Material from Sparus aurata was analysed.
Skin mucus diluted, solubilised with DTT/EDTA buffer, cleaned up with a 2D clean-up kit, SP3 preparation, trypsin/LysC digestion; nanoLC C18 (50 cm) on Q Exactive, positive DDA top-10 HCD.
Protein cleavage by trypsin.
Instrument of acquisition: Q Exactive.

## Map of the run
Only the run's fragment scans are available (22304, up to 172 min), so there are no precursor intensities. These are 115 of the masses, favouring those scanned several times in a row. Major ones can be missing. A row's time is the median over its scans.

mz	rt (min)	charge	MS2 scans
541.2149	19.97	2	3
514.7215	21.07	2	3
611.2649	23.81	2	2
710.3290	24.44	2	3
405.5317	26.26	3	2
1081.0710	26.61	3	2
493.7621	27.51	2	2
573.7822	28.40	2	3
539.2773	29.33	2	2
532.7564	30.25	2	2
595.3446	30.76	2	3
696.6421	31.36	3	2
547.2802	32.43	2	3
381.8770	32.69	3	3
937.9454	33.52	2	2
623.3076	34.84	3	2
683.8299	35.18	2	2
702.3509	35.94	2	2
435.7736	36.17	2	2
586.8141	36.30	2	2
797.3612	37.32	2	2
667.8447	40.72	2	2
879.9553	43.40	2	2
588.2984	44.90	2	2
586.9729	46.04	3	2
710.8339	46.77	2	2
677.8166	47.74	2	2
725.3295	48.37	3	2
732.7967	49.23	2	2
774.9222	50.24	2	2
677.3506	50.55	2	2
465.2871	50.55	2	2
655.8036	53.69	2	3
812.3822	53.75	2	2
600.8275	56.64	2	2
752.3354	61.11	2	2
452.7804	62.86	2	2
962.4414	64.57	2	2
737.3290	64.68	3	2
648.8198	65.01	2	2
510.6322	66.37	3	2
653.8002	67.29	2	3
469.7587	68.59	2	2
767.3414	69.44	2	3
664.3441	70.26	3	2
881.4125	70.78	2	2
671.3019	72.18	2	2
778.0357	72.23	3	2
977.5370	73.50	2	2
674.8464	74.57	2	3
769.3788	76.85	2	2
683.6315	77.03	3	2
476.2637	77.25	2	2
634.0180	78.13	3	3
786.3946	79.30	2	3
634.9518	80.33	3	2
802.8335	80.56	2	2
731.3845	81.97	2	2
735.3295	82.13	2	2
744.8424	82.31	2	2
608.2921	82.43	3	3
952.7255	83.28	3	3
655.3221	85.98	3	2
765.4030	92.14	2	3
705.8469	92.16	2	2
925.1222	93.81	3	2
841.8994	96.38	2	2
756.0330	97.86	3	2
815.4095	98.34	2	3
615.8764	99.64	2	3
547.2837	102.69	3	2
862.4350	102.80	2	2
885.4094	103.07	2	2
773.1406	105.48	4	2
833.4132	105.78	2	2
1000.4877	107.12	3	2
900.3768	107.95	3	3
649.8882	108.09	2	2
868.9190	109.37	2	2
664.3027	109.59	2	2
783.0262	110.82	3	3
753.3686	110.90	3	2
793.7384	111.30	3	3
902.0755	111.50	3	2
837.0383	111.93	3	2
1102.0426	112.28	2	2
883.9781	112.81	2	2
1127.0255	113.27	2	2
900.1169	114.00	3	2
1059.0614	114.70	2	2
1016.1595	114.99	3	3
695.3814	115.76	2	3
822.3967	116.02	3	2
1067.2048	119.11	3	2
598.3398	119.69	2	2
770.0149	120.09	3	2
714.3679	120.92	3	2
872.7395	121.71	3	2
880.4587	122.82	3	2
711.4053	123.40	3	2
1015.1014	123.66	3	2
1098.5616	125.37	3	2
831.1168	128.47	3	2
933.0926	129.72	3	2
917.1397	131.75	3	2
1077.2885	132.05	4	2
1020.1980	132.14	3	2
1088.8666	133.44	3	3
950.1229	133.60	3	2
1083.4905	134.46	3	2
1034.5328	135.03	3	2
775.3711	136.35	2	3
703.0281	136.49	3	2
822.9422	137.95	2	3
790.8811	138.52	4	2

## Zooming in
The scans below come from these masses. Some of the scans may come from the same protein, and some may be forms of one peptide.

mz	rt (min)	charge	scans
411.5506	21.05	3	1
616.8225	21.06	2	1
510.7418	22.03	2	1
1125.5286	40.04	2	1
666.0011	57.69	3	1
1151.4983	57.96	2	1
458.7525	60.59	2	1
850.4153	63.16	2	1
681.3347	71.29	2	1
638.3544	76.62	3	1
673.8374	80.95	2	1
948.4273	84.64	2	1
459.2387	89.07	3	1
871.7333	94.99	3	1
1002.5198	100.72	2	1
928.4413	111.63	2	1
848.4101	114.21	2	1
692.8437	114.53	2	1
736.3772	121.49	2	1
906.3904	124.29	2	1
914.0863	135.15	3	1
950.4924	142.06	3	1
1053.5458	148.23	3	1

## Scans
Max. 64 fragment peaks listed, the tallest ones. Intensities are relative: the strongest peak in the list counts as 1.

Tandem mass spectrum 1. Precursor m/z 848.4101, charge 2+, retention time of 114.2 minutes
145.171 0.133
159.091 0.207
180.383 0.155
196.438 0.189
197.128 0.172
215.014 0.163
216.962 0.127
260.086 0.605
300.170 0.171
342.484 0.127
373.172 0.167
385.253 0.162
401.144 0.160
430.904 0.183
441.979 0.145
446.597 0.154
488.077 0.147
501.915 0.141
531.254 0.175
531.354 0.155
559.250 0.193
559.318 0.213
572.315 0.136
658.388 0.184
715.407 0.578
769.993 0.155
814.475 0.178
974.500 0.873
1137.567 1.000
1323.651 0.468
Proposed peptide: SGDLWYC[+57.0215]VGVSSPLR
Certainty: 99%
Fragment annotation: 159.091 W immonium | 260.086 b3 | 300.170 int(LW) | 373.172 b4 | 385.253 y3 | 531.254 a5 | 559.250 b5 | 559.318 y5 | 658.388 y6 | 715.407 y7 | 814.475 y8 | 974.500 y9 | 1137.567 y10 | 1323.651 y11

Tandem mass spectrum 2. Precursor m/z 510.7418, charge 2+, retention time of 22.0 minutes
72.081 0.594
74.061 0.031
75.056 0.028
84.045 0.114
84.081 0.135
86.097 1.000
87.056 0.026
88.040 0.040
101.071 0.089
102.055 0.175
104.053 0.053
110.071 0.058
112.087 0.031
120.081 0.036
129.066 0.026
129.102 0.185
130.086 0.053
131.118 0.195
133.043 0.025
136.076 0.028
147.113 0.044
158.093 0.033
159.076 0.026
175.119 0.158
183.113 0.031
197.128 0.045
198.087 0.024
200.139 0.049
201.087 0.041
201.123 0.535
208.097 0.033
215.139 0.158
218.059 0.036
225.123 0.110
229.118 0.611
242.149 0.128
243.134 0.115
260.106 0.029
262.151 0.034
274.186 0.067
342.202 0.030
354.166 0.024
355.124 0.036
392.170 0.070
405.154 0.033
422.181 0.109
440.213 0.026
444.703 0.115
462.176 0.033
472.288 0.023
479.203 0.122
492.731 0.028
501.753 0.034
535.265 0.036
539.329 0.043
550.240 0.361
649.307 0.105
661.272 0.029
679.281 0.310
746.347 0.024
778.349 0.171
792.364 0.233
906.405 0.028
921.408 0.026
Proposed peptide: VEIEASGC[+57.0215]R
Certainty: 99%
Fragment annotation: 72.081 V immonium | 84.045 E-H2O immonium | 86.097 L/I immonium | 102.055 E immonium | 112.087 R-NH3 immonium | 133.043 C(cam) immonium | 158.093 y1-NH3 | 159.076 int(AS) | 175.119 y1 | 201.087 int(EA) | 201.123 a2 | 215.139 int(EI-CO) | 218.059 int(GC[+57.0215]) | 225.123 int(EI-H2O) | 229.118 b2 | 243.134 int(EI) | 342.202 b3 | 392.170 y3 | 462.176 y4-NH3 | 479.203 y4 | 550.240 y5 | 661.272 y6-H2O | 679.281 y6 | 792.364 y7 | 921.408 y8

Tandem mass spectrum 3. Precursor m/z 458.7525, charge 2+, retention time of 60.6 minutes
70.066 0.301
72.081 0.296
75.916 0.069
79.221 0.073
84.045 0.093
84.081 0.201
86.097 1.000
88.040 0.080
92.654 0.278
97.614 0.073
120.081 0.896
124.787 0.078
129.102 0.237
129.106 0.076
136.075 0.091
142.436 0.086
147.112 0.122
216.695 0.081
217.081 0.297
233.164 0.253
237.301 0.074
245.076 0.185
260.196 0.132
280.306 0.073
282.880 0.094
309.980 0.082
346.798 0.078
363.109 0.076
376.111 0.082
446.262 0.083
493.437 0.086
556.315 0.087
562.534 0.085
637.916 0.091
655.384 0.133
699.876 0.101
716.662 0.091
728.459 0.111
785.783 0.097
Proposed peptide: DELIGEIK
Certainty: 95%
Fragment annotation: 84.045 E-H2O immonium | 84.081 K-NH3 immonium | 86.097 L/I immonium | 88.040 a1 | 129.102 y1-H2O | 147.112 y1 | 217.081 a2 | 245.076 b2 | 260.196 y2 | 446.262 y4

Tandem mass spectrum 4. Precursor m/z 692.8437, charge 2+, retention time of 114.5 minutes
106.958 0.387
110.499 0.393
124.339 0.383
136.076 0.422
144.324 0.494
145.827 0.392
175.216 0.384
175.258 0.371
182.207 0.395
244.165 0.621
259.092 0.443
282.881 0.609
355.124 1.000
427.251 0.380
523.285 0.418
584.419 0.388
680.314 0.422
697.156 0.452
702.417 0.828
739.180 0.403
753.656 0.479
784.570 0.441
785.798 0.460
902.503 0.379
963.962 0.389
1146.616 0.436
Proposed peptide: EENYFPTLFPK
Certainty: 90%
Fragment annotation: 136.076 Y immonium | 244.165 y2 | 259.092 b2 | 355.124 b3-H2O | 702.417 y6

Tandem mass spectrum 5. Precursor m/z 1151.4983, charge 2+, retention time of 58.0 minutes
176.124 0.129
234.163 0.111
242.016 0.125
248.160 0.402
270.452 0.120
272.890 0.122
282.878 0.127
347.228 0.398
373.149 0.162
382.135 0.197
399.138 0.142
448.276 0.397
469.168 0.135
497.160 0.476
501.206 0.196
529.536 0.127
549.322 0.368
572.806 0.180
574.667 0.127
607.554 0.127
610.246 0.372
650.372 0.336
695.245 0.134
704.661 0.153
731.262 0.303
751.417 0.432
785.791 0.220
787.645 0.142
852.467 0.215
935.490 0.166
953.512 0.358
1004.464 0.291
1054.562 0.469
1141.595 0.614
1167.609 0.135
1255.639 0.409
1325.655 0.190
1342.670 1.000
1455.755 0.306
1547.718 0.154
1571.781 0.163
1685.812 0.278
Proposed peptide: no peptide assigned

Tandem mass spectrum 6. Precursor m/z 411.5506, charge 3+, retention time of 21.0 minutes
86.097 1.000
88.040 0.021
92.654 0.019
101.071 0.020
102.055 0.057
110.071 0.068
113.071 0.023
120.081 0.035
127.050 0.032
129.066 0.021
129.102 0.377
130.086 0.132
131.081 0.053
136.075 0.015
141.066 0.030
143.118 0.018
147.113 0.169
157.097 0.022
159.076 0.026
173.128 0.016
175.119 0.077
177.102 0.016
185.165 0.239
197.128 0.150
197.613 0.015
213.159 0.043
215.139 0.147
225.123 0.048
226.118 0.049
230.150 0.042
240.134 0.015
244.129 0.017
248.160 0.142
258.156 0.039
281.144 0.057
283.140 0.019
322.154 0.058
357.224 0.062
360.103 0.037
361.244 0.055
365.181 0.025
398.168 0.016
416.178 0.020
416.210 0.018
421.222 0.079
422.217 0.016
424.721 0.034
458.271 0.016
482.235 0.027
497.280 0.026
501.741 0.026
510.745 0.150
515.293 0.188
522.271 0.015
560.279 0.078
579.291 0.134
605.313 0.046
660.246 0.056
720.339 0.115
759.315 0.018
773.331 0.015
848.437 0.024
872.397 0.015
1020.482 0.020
Proposed peptide: IVGDKDEDITK
Certainty: 99%
Fragment annotation: 86.097 L/I immonium | 88.040 D immonium | 102.055 E immonium | 129.102 y1-H2O | 130.086 y1-NH3 | 147.113 y1 | 157.097 int(VG) | 185.165 a2 | 197.128 int(IT-H2O) | 213.159 b2 | 215.139 int(IT) | 230.150 y2-H2O | 244.129 int(DK) | 248.160 y2 | 360.103 int(DED) | 361.244 y3 | 416.178 int(GDKD) | 416.210 y7-NH3++ | 424.721 y7++ | 482.235 y8++ | 501.741 y9-H2O++ | 510.745 y9++ | 560.279 y10++ | 605.313 y5 | 720.339 y6 | 848.437 y7 | 872.397 b8 | 1020.482 y9

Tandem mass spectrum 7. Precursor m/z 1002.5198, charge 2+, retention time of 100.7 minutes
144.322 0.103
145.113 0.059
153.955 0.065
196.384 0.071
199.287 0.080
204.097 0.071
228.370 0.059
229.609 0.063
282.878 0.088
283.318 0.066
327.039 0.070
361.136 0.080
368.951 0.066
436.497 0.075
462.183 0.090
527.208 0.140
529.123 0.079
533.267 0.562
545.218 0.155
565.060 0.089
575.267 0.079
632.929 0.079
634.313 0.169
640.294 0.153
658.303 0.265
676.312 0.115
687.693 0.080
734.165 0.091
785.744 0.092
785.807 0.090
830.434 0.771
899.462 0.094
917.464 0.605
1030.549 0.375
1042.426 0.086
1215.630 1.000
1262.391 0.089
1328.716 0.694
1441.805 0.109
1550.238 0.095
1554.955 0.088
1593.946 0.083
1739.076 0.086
Proposed peptide: TSSADTILGQLSPVTPSSSR
Certainty: 90%
Fragment annotation: 361.136 int(SSAD) | 462.183 b5 | 533.267 y5 | 545.218 b6-H2O | 634.313 y6 | 658.303 b7-H2O | 676.312 b7 | 830.434 y8 | 899.462 y9-H2O | 917.464 y9 | 1030.549 y10 | 1215.630 y12 | 1328.716 y13 | 1441.805 y14

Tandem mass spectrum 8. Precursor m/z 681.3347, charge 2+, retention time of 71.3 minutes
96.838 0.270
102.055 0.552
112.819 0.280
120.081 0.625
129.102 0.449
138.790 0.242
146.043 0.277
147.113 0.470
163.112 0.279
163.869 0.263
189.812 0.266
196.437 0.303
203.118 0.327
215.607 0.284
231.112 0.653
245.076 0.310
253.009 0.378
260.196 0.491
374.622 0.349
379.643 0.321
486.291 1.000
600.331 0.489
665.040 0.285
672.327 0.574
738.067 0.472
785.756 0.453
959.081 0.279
Proposed peptide: none found

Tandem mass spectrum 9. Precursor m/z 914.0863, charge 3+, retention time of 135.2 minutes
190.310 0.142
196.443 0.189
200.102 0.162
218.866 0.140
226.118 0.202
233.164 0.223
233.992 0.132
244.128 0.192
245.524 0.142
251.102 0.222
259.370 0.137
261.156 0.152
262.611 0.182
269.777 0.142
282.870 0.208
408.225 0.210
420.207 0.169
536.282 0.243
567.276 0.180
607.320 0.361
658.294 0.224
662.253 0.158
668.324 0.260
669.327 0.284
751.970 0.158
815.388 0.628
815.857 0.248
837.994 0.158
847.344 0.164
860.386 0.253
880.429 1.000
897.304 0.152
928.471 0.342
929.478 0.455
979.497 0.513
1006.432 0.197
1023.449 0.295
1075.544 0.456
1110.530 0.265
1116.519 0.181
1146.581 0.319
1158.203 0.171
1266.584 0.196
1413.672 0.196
Proposed peptide: QPFSQSGQYVNDDQAFLFTFSGEK
Certainty: 90%
Fragment annotation: 226.118 b2 | 408.225 int(FLF) | 420.207 y4 | 567.276 y5 | 668.324 y6 | 815.388 y7 | 860.386 b8 | 928.471 y8 | 1006.432 b9-NH3 | 1023.449 b9 | 1075.544 y9 | 1146.581 y10

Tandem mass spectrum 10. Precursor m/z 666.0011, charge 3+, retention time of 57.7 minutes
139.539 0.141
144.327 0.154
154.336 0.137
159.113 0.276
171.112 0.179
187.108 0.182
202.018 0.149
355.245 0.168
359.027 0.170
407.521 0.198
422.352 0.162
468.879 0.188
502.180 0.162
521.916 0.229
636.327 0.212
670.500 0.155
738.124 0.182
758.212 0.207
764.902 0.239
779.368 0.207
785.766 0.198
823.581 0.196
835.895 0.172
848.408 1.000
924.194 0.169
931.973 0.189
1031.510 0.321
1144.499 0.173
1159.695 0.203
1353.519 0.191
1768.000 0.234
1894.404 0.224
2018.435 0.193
Proposed peptide: no reliable match

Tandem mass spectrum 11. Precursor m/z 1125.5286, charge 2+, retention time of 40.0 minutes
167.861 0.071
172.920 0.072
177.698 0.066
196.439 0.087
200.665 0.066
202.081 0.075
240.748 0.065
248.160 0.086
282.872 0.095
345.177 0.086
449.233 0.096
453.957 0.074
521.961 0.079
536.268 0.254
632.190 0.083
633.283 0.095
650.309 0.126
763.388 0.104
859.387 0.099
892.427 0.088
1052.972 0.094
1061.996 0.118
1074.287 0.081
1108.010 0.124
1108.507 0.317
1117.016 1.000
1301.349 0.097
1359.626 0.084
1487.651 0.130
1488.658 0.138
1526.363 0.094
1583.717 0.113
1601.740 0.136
Proposed peptide: QTQTERDELQEEINSSNTK
Certainty: 90%
Fragment annotation: 202.081 int(NS) | 248.160 y2 | 345.177 y3-NH3 | 449.233 y4 | 536.268 y5 | 633.283 y6-NH3 | 650.309 y6 | 763.388 y7 | 859.387 b7 | 892.427 y8 | 1052.972 y18-NH3++ | 1117.016 prec-NH3++ | 1487.651 b12 | 1488.658 y13-H2O | 1583.717 b13-NH3

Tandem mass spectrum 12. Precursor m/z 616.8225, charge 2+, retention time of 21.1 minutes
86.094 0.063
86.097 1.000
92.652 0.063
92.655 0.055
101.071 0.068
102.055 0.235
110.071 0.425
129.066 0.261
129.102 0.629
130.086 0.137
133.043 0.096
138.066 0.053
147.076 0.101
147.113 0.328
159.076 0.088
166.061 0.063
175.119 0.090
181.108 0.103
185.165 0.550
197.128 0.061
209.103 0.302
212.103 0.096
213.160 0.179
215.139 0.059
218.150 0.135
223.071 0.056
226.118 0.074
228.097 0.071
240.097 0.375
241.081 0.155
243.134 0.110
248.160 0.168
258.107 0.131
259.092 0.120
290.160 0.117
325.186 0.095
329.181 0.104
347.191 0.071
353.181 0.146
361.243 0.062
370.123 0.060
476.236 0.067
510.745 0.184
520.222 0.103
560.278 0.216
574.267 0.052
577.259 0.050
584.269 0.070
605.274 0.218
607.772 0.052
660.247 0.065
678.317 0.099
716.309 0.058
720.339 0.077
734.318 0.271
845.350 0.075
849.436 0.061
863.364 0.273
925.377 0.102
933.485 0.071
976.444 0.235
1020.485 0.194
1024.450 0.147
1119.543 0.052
The same neutral mass as scan 6, at another charge and at about the same time. Shared peaks include scan 6's b2, y1, y2, y3, y6, y9, y9++ and y10++.
Proposed peptide: IVGDKDEDITK
Certainty: 99%
Fragment annotation: 86.097 L/I immonium | 102.055 E immonium | 129.102 y1-H2O | 130.086 y1-NH3 | 147.113 y1 | 185.165 a2 | 213.160 b2 | 248.160 y2 | 361.243 y3 | 510.745 y9++ | 560.278 y10++ | 720.339 y6 | 1020.485 y9 | 1119.543 y10
Further peaks fit a co-eluting peptide: EQLEEEEEAK, charge 2, m/z 617.28; its peaks: 218.150 y2 | 258.107 b2 | 347.191 y3 | 476.236 y4 | 605.274 y5 | 734.318 y6 | 863.364 y7 | 976.444 y8

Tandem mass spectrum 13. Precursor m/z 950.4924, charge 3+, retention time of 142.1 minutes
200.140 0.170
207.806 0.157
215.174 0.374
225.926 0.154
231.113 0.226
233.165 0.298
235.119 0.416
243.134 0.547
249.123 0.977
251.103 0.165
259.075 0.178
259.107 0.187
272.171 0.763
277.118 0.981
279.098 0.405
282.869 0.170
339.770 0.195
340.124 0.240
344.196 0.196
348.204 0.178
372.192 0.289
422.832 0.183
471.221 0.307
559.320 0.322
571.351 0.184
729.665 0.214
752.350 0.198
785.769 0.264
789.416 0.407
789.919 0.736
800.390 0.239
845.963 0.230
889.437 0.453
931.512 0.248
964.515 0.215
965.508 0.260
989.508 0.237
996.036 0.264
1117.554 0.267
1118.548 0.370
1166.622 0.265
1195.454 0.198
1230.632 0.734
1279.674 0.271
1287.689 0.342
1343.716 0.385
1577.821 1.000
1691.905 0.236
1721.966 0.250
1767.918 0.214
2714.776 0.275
Proposed peptide: EFIENNLEAVLPHLLEVNTDNQAVK
Certainty: 90%
Fragment annotation: 249.123 a2 | 259.107 b2-H2O | 277.118 b2 | 348.204 int(LPH) | 372.192 b3-H2O | 471.221 int(IENN) | 559.320 y5 | 789.416 y14++ | 789.919 y14++ iso1 | 845.963 y15++ | 889.437 y8 | 1117.554 y10 | 1118.548 y10 iso1 | 1230.632 y11 | 1343.716 y12 | 1577.821 y14

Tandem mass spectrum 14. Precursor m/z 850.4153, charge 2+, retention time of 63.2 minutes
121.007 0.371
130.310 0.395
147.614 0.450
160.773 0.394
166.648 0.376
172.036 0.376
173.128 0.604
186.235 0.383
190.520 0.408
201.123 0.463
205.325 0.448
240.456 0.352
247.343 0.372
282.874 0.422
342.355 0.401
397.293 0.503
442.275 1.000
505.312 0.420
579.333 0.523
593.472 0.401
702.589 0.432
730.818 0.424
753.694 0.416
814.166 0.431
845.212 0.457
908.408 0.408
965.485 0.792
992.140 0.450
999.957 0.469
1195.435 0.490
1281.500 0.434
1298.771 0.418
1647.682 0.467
Proposed peptide: TVEEYLQEEHPGLR
Certainty: 90%
Fragment annotation: 173.128 a2 | 201.123 b2 | 442.275 y4 | 579.333 y5 | 965.485 y8

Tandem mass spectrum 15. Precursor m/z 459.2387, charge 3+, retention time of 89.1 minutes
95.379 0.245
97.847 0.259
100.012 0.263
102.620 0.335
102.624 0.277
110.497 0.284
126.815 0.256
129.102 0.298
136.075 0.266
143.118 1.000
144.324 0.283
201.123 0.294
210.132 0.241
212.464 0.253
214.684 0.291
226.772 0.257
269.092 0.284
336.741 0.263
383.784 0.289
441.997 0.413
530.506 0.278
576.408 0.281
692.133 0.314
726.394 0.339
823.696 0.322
Proposed peptide: unknown

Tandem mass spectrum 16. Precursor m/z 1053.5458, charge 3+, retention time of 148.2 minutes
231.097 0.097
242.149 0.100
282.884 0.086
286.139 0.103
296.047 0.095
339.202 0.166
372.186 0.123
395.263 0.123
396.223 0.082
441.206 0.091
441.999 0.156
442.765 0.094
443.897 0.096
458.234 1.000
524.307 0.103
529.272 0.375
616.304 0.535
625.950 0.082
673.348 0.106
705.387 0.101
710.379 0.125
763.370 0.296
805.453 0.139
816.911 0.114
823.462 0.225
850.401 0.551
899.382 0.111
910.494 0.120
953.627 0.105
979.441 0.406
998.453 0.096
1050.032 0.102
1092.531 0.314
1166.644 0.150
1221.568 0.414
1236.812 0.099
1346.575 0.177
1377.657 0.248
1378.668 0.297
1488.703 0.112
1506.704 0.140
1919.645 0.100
Proposed peptide: ASVNPQLLSSVAGLLTTEGVEIESFSAPADR
Certainty: 90%
Fragment annotation: 231.097 int(TE) | 242.149 int(QL) | 286.139 int(EGV) | 339.202 int(PQL) | 372.186 b4 | 441.206 y4-NH3 | 458.234 y4 | 529.272 y5 | 616.304 y6 | 710.379 b7 | 763.370 y7 | 805.453 b8-H2O | 823.462 b8 | 850.401 y8 | 910.494 b9 | 979.441 y9 | 1092.531 y10 | 1221.568 y11 | 1377.657 y13 | 1378.668 y13 iso1 | 1506.704 y14

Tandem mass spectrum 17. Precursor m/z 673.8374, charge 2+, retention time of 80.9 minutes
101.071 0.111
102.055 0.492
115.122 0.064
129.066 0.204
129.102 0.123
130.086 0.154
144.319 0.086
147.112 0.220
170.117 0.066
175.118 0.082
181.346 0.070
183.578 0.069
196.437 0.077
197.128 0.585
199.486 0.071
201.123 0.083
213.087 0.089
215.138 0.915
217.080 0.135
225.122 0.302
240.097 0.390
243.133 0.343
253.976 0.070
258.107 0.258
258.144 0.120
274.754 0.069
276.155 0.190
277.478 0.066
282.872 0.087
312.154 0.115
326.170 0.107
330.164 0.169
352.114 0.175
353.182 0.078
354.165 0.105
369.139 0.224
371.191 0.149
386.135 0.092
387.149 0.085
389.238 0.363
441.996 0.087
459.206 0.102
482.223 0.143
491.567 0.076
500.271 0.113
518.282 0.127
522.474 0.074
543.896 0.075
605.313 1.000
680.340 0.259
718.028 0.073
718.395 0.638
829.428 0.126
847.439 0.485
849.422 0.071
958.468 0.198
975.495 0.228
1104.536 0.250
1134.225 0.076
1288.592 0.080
Proposed peptide: ELEQEISELEK
Certainty: 99%
Fragment annotation: 101.071 Q immonium | 102.055 a1 | 129.102 y1-H2O | 130.086 y1-NH3 | 147.112 y1 | 201.123 int(IS) | 215.138 a2 | 217.080 int(SE) | 225.122 b2-H2O | 240.097 int(EQ-H2O) | 243.133 b2 | 258.107 int(EQ) | 258.144 y2-H2O | 276.155 y2 | 312.154 int(EIS-H2O) | 330.164 int(EIS) | 353.182 int(LEQ-H2O) | 354.165 b3-H2O | 369.139 int(EQE-H2O) | 371.191 int(LEQ) | 387.149 int(EQE) | 389.238 y3 | 459.206 int(EISE) | 482.223 b4-H2O | 500.271 y4-H2O | 518.282 y4 | 605.313 y5 | 718.395 y6 | 829.428 y7-H2O | 847.439 y7 | 958.468 y8-NH3 | 975.495 y8 | 1104.536 y9

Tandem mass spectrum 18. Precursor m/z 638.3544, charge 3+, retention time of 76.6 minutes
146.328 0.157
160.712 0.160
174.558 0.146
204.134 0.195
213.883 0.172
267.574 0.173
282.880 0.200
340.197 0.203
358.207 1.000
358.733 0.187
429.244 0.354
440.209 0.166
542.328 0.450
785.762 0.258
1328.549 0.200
Proposed peptide: ITKPGAVDFSNQLLAPGGK
Certainty: 60%
Fragment annotation: 204.134 y2 | 340.197 y4-H2O | 358.207 y4 | 429.244 y5 | 542.328 y6

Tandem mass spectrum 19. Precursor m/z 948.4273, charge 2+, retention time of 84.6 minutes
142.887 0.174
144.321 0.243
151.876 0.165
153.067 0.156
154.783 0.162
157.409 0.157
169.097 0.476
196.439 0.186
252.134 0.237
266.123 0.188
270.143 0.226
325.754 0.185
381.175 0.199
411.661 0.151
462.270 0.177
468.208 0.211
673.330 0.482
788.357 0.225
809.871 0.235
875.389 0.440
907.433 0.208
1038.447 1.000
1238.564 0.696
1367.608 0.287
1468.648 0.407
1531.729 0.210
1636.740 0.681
Proposed peptide: VC[+57.0215]PATESIYSDSFYTR
Certainty: 99%
Fragment annotation: 169.097 int(PA) | 252.134 int(PAT-H2O) | 270.143 int(PAT) | 673.330 y5 | 788.357 y6 | 809.871 y14-H2O++ | 875.389 y7 | 1038.447 y8 | 1238.564 y10 | 1367.608 y11 | 1468.648 y12 | 1636.740 y14

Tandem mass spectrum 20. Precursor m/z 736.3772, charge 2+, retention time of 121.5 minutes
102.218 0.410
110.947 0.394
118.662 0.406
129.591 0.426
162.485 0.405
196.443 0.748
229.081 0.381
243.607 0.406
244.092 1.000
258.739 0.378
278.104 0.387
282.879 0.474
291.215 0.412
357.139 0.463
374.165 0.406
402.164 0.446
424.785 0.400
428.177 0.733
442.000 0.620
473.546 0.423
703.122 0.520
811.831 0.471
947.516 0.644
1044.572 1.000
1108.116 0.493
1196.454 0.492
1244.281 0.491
Proposed peptide: not identified

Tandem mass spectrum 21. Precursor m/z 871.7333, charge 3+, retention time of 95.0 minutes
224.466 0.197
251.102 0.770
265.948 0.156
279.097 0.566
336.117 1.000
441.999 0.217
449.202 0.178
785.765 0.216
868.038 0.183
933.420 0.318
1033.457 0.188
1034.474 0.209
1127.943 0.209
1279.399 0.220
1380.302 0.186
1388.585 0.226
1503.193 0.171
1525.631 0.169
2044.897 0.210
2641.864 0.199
Proposed peptide: DYGLVTTPQLHYMVC[+57.0215]C[+57.0215]QNTQGK
Certainty: 90%
Fragment annotation: 251.102 a2 | 279.097 b2 | 336.117 b3 | 449.202 b4 | 1033.457 y17++ | 1388.585 y11 | 1525.631 y12

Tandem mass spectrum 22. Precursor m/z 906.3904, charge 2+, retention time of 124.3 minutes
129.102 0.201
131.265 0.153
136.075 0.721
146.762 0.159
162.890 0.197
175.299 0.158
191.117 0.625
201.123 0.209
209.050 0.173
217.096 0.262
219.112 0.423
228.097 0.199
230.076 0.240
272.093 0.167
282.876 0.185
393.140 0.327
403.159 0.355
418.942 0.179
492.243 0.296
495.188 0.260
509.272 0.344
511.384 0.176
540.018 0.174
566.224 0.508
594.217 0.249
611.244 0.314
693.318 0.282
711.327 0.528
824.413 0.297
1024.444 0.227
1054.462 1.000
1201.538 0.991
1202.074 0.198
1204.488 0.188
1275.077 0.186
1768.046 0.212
Proposed peptide: FADNYFDDISDQFSK
Certainty: 90%
Fragment annotation: 129.102 y1-H2O | 136.075 Y immonium | 191.117 a2 | 201.123 int(IS) | 219.112 b2 | 230.076 int(DN) | 393.140 int(DNY) | 492.243 y4-NH3 | 509.272 y4 | 594.217 b5-NH3 | 611.244 b5 | 693.318 y6-H2O | 711.327 y6 | 824.413 y7 | 1054.462 y9 | 1201.538 y10

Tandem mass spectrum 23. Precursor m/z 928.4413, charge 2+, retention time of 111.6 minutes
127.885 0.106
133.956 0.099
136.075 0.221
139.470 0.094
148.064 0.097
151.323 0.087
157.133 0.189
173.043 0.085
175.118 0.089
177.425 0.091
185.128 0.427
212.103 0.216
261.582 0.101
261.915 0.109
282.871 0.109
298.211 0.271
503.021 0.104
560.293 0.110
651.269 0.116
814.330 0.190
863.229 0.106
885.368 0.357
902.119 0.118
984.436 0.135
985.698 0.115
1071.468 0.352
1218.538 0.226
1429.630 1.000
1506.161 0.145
Proposed peptide: AILEPNFSVAYANMC[+57.0215]R
Certainty: 99%
Fragment annotation: 136.075 Y immonium | 157.133 a2 | 175.118 y1 | 185.128 b2 | 212.103 int(PN) | 298.211 b3 | 651.269 y5 | 814.330 y6 | 885.368 y7 | 984.436 y8 | 1071.468 y9 | 1218.538 y10 | 1429.630 y12

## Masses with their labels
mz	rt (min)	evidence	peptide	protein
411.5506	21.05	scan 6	IVGDKDEDITK	crybg1a
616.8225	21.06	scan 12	IVGDKDEDITK	crybg1a
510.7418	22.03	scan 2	VEIEASGC[+57.0215]R	PHGDH
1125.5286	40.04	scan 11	QTQTERDELQEEINSSNTK	MYH9
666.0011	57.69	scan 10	unassigned	-
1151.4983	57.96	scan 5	unassigned	-
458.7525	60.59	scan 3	DELIGEIK	PHGDH
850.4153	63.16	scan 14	TVEEYLQEEHPGLR	Uncharacterized LOC115588455 (A0A671TVD5)
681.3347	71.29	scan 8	unassigned	-
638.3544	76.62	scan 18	ITKPGAVDFSNQLLAPGGK (uncertain)	EIF4G1, if the peptide is right
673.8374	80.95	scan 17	ELEQEISELEK	E3 ubiquitin-protein ligase TRIM39-like (A0A671UEK1)
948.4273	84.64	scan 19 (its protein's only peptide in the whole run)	VC[+57.0215]PATESIYSDSFYTR	UBA6 (rests on one peptide)
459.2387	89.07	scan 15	unassigned	-
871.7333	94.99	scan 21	DYGLVTTPQLHYMVC[+57.0215]C[+57.0215]QNTQGK	PGM3
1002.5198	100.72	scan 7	TSSADTILGQLSPVTPSSSR	Uncharacterized LOC115588455 (A0A671TVD5)
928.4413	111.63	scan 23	AILEPNFSVAYANMC[+57.0215]R	EIF4G1
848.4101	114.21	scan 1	SGDLWYC[+57.0215]VGVSSPLR	PHGDH
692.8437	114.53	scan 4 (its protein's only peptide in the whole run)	EENYFPTLFPK	pargl (rests on one peptide)
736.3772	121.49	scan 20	unassigned	-
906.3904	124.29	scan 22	FADNYFDDISDQFSK	Interferon-induced protein 44-like (A0A671V4W5)
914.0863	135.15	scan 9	QPFSQSGQYVNDDQAFLFTFSGEK	Interferon-induced protein 44-like (A0A671V4W5)
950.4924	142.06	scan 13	EFIENNLEAVLPHLLEVNTDNQAVK	GCN1
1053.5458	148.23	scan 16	ASVNPQLLSSVAGLLTTEGVEIESFSAPADR	PHGDH

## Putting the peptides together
- Scans 1, 2, 3 and 16: 4 peptides of D-3-phosphoglycerate dehydrogenase (PHGDH, A0A671YUI3). These scans cover residues 39-46, 421-429 and 466-511 of its 528 residues.
- Scans 7 and 14: 2 peptides of Uncharacterized LOC115588455 (LOC115588455, A0A671TVD5). These scans cover residues 30-49 and 146-159 of its 977 residues.
- Scans 9 and 22: 2 peptides of Interferon-induced protein 44-like (LOC115591089, A0A671V4W5). These scans cover residues 173-196 and 533-547 of its 552 residues.